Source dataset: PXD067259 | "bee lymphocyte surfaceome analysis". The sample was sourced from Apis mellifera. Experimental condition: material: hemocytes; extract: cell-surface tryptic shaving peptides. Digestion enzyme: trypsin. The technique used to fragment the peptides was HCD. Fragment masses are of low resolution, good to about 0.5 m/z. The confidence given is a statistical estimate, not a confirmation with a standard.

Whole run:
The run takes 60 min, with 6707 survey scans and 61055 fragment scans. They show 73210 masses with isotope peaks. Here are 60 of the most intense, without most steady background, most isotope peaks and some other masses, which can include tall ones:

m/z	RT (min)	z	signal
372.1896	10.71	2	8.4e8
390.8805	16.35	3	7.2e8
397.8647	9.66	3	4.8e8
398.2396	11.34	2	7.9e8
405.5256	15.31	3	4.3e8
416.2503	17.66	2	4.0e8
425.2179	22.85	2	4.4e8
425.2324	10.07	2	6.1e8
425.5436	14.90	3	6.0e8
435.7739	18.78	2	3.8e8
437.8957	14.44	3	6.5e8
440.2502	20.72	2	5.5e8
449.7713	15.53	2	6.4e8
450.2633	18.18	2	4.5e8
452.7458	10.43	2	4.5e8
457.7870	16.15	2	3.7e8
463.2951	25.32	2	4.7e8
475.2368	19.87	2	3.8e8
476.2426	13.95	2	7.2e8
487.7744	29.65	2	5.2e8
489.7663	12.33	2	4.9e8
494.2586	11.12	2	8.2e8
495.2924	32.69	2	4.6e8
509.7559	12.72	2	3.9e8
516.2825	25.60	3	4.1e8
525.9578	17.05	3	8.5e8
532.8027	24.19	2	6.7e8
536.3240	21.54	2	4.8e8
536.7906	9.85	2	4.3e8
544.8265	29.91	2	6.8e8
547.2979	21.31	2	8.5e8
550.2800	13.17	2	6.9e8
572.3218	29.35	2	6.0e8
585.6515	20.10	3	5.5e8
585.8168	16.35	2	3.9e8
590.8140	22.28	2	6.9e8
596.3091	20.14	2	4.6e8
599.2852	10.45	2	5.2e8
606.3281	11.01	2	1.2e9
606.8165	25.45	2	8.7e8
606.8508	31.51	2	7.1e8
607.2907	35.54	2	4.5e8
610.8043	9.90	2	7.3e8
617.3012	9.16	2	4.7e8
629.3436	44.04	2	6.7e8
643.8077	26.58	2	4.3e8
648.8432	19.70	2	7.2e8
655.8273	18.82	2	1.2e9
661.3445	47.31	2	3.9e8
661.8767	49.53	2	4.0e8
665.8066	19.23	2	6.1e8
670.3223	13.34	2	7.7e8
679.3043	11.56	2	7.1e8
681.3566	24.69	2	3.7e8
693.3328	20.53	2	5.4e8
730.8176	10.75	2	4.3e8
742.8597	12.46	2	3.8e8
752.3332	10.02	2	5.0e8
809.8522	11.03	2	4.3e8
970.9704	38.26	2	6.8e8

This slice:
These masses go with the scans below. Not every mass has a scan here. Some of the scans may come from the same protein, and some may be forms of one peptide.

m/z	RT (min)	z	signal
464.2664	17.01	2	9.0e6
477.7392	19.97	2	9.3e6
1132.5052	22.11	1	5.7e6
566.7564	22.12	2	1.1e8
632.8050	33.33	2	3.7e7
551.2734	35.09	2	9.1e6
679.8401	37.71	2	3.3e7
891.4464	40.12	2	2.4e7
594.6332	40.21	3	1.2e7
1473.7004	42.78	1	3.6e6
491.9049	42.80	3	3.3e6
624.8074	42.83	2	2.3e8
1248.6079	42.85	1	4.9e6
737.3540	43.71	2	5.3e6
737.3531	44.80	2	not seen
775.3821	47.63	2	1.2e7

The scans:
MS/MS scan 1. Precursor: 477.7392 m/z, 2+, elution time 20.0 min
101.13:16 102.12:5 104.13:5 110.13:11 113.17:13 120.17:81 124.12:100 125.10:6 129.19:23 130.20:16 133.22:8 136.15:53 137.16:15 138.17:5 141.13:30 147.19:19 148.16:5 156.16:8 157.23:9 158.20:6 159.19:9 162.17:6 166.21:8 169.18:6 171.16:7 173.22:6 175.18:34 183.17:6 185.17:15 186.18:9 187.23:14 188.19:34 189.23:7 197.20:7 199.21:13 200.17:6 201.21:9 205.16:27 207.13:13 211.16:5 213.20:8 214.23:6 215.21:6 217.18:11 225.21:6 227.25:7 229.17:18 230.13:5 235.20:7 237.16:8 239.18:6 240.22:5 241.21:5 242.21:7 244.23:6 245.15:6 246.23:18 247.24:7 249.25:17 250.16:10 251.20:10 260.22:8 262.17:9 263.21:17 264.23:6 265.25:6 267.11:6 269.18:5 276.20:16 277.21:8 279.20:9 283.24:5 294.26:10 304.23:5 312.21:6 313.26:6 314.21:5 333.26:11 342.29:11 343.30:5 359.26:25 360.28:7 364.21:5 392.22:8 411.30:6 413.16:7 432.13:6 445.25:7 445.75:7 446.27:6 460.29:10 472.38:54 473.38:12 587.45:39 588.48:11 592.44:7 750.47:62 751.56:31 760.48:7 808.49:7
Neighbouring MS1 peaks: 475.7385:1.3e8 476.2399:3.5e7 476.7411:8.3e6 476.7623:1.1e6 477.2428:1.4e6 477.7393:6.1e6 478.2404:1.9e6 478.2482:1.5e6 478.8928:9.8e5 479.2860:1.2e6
Ranked matches:
- GM[Oxidation]YDILAR | firm, 99%
Peaks accounted for: y(6) (750.47), y(4) (472.38), Y immonium (136.15), y(5) (587.45), y(1) (175.18), y(6) iso1 (751.56), b(2) (205.16), y(3) (359.26), y(2) (246.23), y(2)-17 (229.17), y(4) iso1 (473.38), y(3)-17 (342.29), y(5) iso1 (588.48), y(5)^2+ (294.26), y(1)-18 (157.23), y(3) iso1 (360.28)

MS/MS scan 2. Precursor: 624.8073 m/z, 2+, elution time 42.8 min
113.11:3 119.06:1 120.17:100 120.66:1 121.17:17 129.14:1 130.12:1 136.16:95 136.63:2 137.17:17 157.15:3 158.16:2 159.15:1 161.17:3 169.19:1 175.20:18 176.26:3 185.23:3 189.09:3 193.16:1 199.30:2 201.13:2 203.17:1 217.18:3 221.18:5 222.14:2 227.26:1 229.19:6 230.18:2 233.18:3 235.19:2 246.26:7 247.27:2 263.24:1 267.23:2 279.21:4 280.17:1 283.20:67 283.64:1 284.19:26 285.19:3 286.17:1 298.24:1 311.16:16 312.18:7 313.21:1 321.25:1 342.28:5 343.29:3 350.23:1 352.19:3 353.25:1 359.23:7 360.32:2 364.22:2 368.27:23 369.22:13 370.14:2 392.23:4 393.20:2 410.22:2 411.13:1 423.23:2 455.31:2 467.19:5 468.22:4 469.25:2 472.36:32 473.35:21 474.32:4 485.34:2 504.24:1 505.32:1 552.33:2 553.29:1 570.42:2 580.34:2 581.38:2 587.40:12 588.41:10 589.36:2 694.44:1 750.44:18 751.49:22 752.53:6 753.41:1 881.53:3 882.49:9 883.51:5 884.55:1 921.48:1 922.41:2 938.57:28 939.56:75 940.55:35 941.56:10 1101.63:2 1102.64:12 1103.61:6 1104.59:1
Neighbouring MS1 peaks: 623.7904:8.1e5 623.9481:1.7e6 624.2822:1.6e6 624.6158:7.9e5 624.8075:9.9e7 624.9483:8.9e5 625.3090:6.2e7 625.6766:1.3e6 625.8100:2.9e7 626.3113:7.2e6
Compared with scan 1, the neutral mass is about 294.14 Da heavier. Shared peaks include scan 1's y(1), y(2), y(3), y(4), y(5) and y(6).
Ranked matches:
- FYGMYDILAR | firm, 99%
Peaks accounted for: Y immonium (136.16), a(2) (283.20), y(4) (472.36), y(8) (938.57), b(3) (368.27), y(6) (750.44), y(1) (175.20), b(2) (311.16), y(5) (587.40), y(2) (246.26), y(3) (359.23), y(2)-17 (229.19), y(3)-17 (342.28), y(7) (881.53), y(1)-18 (157.15), y(9) (1101.63), y(3) iso1 (360.32)

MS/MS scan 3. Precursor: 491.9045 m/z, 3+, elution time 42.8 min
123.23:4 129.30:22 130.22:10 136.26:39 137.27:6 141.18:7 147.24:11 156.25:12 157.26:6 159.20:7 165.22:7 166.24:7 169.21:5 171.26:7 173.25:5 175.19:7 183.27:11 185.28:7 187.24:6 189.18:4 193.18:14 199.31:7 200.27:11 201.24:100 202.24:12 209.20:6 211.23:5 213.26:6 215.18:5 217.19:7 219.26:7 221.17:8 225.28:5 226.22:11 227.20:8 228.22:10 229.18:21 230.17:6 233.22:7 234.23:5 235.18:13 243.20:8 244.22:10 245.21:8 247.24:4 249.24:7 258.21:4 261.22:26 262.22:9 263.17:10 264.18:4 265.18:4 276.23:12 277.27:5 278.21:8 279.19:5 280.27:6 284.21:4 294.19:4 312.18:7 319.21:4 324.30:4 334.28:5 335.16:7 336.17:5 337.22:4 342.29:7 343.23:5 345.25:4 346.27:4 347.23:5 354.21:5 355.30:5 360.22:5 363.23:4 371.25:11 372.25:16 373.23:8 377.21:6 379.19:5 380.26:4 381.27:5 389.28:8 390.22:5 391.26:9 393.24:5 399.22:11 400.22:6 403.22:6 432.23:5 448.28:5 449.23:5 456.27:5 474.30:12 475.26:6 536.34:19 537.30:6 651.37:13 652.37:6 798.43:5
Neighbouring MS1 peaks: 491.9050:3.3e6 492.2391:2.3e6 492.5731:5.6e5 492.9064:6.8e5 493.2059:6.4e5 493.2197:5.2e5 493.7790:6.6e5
Ranked matches:
- DILGYNFDFQNK | firm, 99%
Peaks accounted for: a(2) (201.24), Y immonium (136.26), y(2) (261.22), b(2) (229.18), y(4) (536.34), y(3)-17 (372.25), y(5) (651.37), y(1) (147.24), y(3)-18 or a(4) (371.25), b(4)^2+ (200.27), b(4) (399.22), y(2)-17 (244.22), y(2)-18 (243.20), y(3) (389.28), b(3) (342.29), y(4) iso1 (537.30), y(5) iso1 (652.37), b(4)-18 (381.27), y(6) (798.43)

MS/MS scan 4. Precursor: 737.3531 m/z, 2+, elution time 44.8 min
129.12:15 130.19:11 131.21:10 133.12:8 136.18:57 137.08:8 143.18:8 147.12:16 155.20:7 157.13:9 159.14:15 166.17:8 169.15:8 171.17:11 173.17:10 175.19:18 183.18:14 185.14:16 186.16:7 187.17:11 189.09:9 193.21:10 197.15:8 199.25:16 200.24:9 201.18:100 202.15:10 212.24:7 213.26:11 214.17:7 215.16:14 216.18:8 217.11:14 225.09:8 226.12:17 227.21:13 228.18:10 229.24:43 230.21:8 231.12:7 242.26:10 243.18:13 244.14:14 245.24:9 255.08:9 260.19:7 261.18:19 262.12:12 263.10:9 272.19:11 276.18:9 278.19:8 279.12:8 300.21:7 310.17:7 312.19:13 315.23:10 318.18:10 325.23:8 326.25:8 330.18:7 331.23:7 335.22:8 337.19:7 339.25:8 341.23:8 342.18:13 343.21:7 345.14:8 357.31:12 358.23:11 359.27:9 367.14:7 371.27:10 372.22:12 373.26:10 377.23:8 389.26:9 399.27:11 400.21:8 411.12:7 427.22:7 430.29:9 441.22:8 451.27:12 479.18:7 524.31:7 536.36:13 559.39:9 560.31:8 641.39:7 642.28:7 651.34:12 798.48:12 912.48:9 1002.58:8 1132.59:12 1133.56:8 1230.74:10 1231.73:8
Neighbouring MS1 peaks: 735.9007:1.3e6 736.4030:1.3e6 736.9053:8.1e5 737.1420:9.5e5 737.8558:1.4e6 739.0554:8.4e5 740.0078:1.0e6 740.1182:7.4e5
Same neutral mass as scan 3, at another charge, but 2 min later. The peaks in common include that scan's b(3), b(4), y(1), y(2), y(3), y(4), y(5) and y(6).
Ranked matches:
- DILGYNFDFQNK | firm, 99%
Peaks accounted for: a(2) (201.18), Y immonium (136.18), b(2) (229.24), y(2) (261.18), y(1) (147.12), y(1)-18 (129.12), y(2)-17 (244.14), y(2)-18 (243.18), y(4) (536.36), b(3) (342.18), y(3)-17 (372.22), y(5) (651.34), y(9) (1132.59), y(6) (798.48), b(4) (399.27), a(4) or y(3)-18 (371.27), y(3) (389.26), y(7) (912.48), y(9) iso1 (1133.56), b(3)-17 (325.23)

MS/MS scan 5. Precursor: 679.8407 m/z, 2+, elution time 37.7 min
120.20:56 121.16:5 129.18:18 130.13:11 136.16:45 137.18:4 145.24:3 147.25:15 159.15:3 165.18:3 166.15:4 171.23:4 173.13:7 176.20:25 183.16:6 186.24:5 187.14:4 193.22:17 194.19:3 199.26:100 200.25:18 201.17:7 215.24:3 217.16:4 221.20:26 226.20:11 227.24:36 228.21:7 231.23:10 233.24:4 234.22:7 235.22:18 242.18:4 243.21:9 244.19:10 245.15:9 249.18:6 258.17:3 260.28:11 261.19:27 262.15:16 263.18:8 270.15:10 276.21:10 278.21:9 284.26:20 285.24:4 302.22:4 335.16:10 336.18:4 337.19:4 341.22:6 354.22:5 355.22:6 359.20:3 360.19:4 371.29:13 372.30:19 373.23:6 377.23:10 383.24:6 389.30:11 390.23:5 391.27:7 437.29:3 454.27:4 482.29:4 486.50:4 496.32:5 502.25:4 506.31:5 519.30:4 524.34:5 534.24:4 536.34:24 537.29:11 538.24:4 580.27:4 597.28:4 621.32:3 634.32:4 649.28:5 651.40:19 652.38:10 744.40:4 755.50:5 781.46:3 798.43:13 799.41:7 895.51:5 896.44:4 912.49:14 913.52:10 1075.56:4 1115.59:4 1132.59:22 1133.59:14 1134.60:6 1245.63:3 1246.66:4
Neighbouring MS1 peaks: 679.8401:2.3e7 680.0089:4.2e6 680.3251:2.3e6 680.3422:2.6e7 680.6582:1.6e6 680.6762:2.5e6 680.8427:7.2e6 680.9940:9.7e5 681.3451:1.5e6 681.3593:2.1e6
Relative to scan 4, this peptide measures about 115.02 Da lighter. Shared peaks include scan 4's y(1), y(2), y(3), y(4), y(5), y(6), y(7) and y(9). Moved by the same mass: scan 4's b(3) to 227.24 (b(2) here), b(4) to 284.26 (b(3) here).
Ranked matches:
- ILGYNFDFQNK | firm, 99%
Peaks accounted for: a(2) (199.26), F immonium (120.20), Y immonium (136.16), b(2) (227.24), y(2) (261.19), y(4) (536.34), y(9) (1132.59), b(3) (284.26), y(5) (651.40), y(3)-17 (372.30), y(1)-18 (129.18), y(1) (147.25), y(7) (912.49), y(9) iso1 (1133.59), y(3)-18 (371.29), y(6) (798.43), y(3) (389.30), y(4) iso1 (537.29), y(7) iso1 (913.52), y(5) iso1 (652.38), y(2)-17 (244.19), y(2)-18 (243.21), y(6) iso1 (799.41), y(3)-17 iso1 (373.23), y(7)-17 (895.51), y(9)-17 (1115.59), y(5)-17 (634.32), y(8) (1075.56), y(4)-17 (519.30), y(7)-17 iso1 (896.44), y(6)-17 (781.46), y(10) (1245.63)

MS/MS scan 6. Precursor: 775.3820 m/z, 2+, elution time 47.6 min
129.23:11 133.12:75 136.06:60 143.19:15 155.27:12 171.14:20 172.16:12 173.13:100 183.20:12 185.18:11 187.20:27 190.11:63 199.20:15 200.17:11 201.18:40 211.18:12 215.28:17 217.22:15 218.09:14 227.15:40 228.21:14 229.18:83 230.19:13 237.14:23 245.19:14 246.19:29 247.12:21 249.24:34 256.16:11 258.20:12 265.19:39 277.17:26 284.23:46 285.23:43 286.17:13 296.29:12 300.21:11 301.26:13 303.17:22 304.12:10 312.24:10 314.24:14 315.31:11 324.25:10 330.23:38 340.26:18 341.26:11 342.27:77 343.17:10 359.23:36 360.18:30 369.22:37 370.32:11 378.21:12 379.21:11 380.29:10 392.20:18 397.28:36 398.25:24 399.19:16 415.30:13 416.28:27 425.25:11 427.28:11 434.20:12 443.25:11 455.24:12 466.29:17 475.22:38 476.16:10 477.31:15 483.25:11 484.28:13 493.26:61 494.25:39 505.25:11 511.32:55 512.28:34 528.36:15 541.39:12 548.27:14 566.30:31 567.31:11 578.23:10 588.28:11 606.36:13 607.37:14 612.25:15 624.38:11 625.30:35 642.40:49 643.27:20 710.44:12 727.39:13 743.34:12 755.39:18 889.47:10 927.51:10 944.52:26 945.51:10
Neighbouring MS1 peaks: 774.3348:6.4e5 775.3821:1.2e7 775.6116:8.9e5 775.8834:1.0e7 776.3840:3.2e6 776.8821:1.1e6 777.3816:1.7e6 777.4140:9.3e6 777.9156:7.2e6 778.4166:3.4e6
Ranked matches:
- IDIYTPEGLNMLGN | firm, 99%
Peaks accounted for: b(2) (229.18), b(3) (342.27), y(1) (133.12), y(2) (190.11), Y immonium (136.06), a(2) (201.18), y(4)-18 (416.28), y(9) (944.52), y(3) (303.17), a(4) (477.31), a(3) (314.24), y(5) (548.27), b(5) (606.36), b(2)-18 (211.18), y(4) (434.20), b(5)-18 (588.28), b(4) (505.25), y(9) iso1 (945.51), b(8) (889.47), b(3)-18 (324.25)

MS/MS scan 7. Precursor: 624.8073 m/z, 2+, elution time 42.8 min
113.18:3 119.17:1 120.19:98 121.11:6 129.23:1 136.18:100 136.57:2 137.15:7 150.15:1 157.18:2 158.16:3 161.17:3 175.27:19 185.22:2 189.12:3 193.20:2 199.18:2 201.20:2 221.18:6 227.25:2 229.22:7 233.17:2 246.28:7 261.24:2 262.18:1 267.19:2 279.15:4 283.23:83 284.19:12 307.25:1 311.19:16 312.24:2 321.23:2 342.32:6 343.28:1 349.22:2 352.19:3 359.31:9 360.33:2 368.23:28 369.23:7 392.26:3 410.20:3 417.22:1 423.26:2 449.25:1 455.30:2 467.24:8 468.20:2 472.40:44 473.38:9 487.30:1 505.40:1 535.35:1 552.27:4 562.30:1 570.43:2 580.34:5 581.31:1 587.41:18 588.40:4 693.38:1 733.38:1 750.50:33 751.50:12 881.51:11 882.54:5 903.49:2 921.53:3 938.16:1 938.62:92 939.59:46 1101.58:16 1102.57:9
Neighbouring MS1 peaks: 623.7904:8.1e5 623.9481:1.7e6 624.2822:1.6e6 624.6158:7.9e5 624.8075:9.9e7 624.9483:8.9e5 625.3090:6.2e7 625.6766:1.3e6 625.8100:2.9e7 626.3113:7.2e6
The same precursor as scan 2 and at about the same time. The peaks in common include scan 2's y(2), y(3), y(4), y(5), y(6), y(7), y(8) and y(9).
Ranked matches:
- FYGMYDILAR | firm, 99%
Peaks accounted for: Y immonium (136.18), y(8) (938.62), a(2) (283.23), y(8) iso1 (939.59), y(4) (472.40), y(6) (750.50), b(3) (368.23), y(1) (175.27), y(5) (587.41), y(9) (1101.58), b(2) (311.19), y(6) iso1 (751.50), y(7) (881.51), y(3) (359.31), y(9) iso1 (1102.57), y(4) iso1 (473.38), y(2) (246.28), y(2)-17 (229.22), b(3) iso1 (369.23), y(3)-17 (342.32), y(7) iso1 (882.54), y(5) iso1 (588.40), y(8)-17 (921.53), y(1)-17 (158.16), y(3) iso1 (360.33)

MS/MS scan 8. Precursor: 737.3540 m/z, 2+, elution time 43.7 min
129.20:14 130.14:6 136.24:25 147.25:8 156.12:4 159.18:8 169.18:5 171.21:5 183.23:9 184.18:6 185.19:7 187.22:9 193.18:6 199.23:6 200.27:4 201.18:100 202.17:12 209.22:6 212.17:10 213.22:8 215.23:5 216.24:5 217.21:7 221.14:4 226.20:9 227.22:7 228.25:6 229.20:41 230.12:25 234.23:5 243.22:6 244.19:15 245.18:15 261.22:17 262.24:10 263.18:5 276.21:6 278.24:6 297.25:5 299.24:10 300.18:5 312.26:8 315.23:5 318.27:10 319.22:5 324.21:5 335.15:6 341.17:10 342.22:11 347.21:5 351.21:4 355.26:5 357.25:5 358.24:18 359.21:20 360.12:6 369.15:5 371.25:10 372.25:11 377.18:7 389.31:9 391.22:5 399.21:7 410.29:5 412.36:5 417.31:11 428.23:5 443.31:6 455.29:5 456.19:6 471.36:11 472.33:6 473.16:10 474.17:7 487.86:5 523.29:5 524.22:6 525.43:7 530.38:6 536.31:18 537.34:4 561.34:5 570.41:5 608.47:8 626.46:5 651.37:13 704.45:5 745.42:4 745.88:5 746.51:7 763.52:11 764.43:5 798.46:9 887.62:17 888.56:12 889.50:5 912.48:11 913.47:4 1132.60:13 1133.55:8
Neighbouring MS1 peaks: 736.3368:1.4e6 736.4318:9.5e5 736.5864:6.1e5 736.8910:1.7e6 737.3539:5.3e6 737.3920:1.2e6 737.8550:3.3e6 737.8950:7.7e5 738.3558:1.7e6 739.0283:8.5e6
The same neutral mass as scan 3, at another charge. Shared peaks include scan 3's b(3), b(4), y(1), y(2), y(3), y(4), y(5) and y(6).
Ranked matches:
- DILGYNFDFQNK | firm, 99%
Peaks accounted for: a(2) (201.18), b(2) (229.20), Y immonium (136.24), y(4) (536.31), y(2) (261.22), y(2)-17 (244.19), y(1)-18 (129.20), y(9) (1132.60), y(5) (651.37), y(3)-17 (372.25), y(7) (912.48), b(3) (342.22), b(2)-17 (212.17), a(4) or y(3)-18 (371.25), y(6) (798.46), y(3) (389.31), y(1) (147.25), y(9) iso1 (1133.55), b(4) (399.21), y(2)-18 (243.22), b(3)-18 (324.21), y(7) iso1 (913.47), y(4) iso1 (537.34)

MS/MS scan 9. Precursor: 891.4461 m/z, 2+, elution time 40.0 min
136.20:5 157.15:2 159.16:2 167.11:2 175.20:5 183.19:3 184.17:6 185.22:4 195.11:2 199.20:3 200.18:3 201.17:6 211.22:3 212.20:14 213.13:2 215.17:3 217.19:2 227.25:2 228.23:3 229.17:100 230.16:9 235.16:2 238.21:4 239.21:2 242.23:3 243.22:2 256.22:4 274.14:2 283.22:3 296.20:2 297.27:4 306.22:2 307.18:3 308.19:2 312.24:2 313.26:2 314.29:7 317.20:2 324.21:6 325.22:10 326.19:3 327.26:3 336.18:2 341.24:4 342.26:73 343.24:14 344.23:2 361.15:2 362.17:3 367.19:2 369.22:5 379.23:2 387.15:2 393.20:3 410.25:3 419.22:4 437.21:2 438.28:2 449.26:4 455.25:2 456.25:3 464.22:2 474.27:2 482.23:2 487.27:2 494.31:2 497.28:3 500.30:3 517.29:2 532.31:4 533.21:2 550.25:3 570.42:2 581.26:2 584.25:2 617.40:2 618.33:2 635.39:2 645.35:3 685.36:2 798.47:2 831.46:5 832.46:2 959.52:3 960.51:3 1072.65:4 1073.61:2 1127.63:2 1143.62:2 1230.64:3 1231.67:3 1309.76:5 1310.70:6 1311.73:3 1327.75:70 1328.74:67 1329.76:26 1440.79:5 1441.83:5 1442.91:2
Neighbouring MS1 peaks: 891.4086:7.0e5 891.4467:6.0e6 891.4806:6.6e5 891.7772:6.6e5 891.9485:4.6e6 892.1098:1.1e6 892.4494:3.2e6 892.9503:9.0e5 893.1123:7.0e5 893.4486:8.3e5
Ranked matches:
- NNLIPSALQSYSTSMR | firm, 99%
Peaks accounted for: b(2) (229.17), b(3) (342.26), y(12) (1327.75), y(12) iso1 (1328.74), b(2)-17 (212.20), b(3)-17 (325.22), a(3) (314.29), b(3)-18 (324.21), a(2) (201.17), y(12)-17 (1310.70), y(13) (1440.79), y(13) iso1 (1441.83), y(7) (831.46), y(1) (175.20), y(12)-18 (1309.76), Y immonium (136.20), y(9) (1072.65), y(12)-17 iso1 (1311.73), y(8) (959.52), b(2)-18 (211.22), y(11) (1230.64), y(3) (393.20), y(5) (581.26), y(2) (306.22), y(4) (494.31), y(9) iso1 (1073.61), y(10) (1143.62), y(7) iso1 (832.46), b(4) (455.25)

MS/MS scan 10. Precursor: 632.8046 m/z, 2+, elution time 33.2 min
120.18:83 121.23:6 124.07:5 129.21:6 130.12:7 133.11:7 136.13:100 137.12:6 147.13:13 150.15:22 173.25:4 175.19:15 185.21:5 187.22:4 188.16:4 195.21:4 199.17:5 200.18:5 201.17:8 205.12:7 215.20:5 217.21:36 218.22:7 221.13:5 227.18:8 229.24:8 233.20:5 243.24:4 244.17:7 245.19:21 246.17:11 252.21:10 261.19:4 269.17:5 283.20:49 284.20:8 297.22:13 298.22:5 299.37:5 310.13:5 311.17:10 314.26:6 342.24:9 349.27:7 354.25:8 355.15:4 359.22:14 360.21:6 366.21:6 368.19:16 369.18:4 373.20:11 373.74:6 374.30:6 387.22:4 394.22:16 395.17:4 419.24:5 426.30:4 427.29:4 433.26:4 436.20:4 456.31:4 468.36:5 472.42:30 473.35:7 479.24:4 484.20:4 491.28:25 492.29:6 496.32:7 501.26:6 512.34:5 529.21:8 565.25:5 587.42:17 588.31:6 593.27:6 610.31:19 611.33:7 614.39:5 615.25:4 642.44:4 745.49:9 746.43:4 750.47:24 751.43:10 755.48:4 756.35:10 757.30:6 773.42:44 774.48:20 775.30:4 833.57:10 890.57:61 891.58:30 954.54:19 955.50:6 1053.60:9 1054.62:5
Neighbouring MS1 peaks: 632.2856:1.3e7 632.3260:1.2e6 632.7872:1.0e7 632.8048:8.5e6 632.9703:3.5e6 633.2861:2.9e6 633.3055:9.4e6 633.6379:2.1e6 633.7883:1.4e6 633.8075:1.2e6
Compared with scan 2, the neutral mass is about 15.99 Da heavier. Shared peaks include scan 2's b(2), b(3), y(1), y(2), y(3), y(4), y(5) and y(6). Shifted by that mass: that scan's y(8) to 954.54.
Ranked matches:
- FYGM[Oxidation]YDILAR | firm, 99%
Peaks accounted for: Y immonium (136.13), a(2) (283.20), y(4) (472.42), y(6) (750.47), y(8) (954.54), y(5) (587.42), b(3) (368.19), y(1) (175.19), y(3) (359.22), y(2) (246.17), y(6) iso1 (751.43), b(2) (311.17), y(3)-17 (342.24), y(2)-17 (229.24), y(4) iso1 (473.35), y(8) iso1 (955.50), y(5) iso1 (588.31), b(3) iso1 (369.18)

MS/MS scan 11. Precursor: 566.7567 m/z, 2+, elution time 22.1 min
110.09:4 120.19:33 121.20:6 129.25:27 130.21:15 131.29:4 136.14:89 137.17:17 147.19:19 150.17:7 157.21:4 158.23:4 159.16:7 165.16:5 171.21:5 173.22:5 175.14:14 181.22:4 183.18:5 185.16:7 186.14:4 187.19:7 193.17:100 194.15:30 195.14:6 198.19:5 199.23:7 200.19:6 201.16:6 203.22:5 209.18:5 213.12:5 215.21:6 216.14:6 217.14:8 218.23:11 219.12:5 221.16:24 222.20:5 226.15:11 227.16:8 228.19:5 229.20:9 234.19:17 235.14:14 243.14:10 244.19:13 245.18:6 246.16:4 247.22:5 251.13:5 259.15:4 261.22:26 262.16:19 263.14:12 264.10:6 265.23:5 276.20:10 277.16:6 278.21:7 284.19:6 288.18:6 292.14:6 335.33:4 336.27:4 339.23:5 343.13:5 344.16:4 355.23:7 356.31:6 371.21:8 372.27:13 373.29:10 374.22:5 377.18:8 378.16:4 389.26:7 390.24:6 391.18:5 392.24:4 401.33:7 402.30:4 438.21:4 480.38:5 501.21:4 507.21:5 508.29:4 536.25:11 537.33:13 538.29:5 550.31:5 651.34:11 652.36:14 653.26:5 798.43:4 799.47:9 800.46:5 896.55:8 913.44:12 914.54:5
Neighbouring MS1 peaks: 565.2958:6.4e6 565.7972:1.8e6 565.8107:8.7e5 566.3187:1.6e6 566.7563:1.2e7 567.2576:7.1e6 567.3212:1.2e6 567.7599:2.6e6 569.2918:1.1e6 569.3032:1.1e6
Relative to scan 5, this peptide measures about 226.17 Da lighter. The peaks in common include that scan's y(1), y(2), y(3), y(4), y(5) and y(6).
Ranked matches:
- GYNFDFQNK | firm, 99%
Peaks accounted for: a(2) (193.17), Y immonium (136.14), F immonium (120.19), y(1)-18 (129.25), y(2) (261.22), b(2) (221.16), y(1) (147.19), y(2)-17 (244.19), y(3)-17 (372.27), y(5) (651.34), y(4) (536.25), y(2)-18 (243.14), y(3)-18 (371.21), y(3) (389.26), b(2)-18 (203.22), y(6) (798.43)

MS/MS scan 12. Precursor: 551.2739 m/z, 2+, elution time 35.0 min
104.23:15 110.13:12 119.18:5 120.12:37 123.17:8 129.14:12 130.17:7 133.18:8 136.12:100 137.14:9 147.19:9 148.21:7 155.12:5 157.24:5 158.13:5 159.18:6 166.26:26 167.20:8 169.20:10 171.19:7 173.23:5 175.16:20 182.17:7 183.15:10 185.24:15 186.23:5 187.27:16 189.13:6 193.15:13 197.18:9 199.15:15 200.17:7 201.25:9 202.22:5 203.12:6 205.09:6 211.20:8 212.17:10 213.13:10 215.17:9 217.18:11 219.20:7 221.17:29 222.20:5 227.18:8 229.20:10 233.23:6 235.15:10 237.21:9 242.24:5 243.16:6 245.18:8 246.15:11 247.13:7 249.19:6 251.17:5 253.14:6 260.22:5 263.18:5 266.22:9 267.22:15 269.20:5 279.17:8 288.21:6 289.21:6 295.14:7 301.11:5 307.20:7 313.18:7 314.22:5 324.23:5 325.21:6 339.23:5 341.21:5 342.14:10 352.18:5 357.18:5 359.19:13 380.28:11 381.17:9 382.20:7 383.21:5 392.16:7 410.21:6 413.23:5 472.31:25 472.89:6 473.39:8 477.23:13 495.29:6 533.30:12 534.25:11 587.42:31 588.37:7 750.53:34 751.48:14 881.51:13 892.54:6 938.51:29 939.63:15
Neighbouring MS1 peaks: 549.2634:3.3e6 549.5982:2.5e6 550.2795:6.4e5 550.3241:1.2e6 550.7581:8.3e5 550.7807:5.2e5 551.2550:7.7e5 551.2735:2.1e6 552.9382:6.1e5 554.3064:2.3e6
Compared with scan 2, this peptide measures about 147.07 Da lighter. The peaks in common include scan 2's y(1), y(2), y(3), y(4), y(5), y(6), y(7) and y(8). Shifted by that mass: scan 2's b(3) to 221.17 (b(2) here).
Ranked matches:
- YGMYDILAR | firm, 99%
Peaks accounted for: y(6) (750.53), y(5) (587.42), y(8) (938.51), b(2) (221.17), y(4) (472.31), y(1) (175.16), y(8) iso1 (939.63), M immonium (104.23), y(6) iso1 (751.48), a(2) (193.15), y(7) (881.51), y(3) (359.19), y(2) (246.15), y(2)-17 (229.20), y(5) iso1 (588.37), b(2)-18 (203.12), b(3) (352.18), a(3) (324.23)

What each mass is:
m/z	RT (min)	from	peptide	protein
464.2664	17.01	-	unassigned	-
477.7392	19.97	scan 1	GM[Oxidation]YDILAR	Hex70c
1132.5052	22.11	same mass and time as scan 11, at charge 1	GYNFDFQNK	Hex70c
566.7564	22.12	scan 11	GYNFDFQNK	Hex70c
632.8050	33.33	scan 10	FYGM[Oxidation]YDILAR	Hex70c
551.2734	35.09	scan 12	YGMYDILAR	Hex70c
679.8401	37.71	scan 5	ILGYNFDFQNK	Hex70c
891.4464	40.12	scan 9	NNLIPSALQSYSTSMR	Hex70c
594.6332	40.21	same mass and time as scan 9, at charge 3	NNLIPSALQSYSTSMR	Hex70c
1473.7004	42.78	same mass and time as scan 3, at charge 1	DILGYNFDFQNK	Hex70c
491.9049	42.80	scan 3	DILGYNFDFQNK	Hex70c
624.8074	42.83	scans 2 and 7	FYGMYDILAR	Hex70c
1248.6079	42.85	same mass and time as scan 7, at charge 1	FYGMYDILAR	Hex70c
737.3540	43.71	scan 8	DILGYNFDFQNK	Hex70c
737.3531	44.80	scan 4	DILGYNFDFQNK	Hex70c
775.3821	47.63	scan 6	IDIYTPEGLNMLGN	Hex70c

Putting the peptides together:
- Scans 1, 2, 3, 4, 5, 6, 7, 8, 9, 10, 11 and 12: 8 peptides of Hexamerin 70c (Hex70c, A0A8U1C2Y4). These scans cover residues 353-366 and 379-416 of its 686 residues.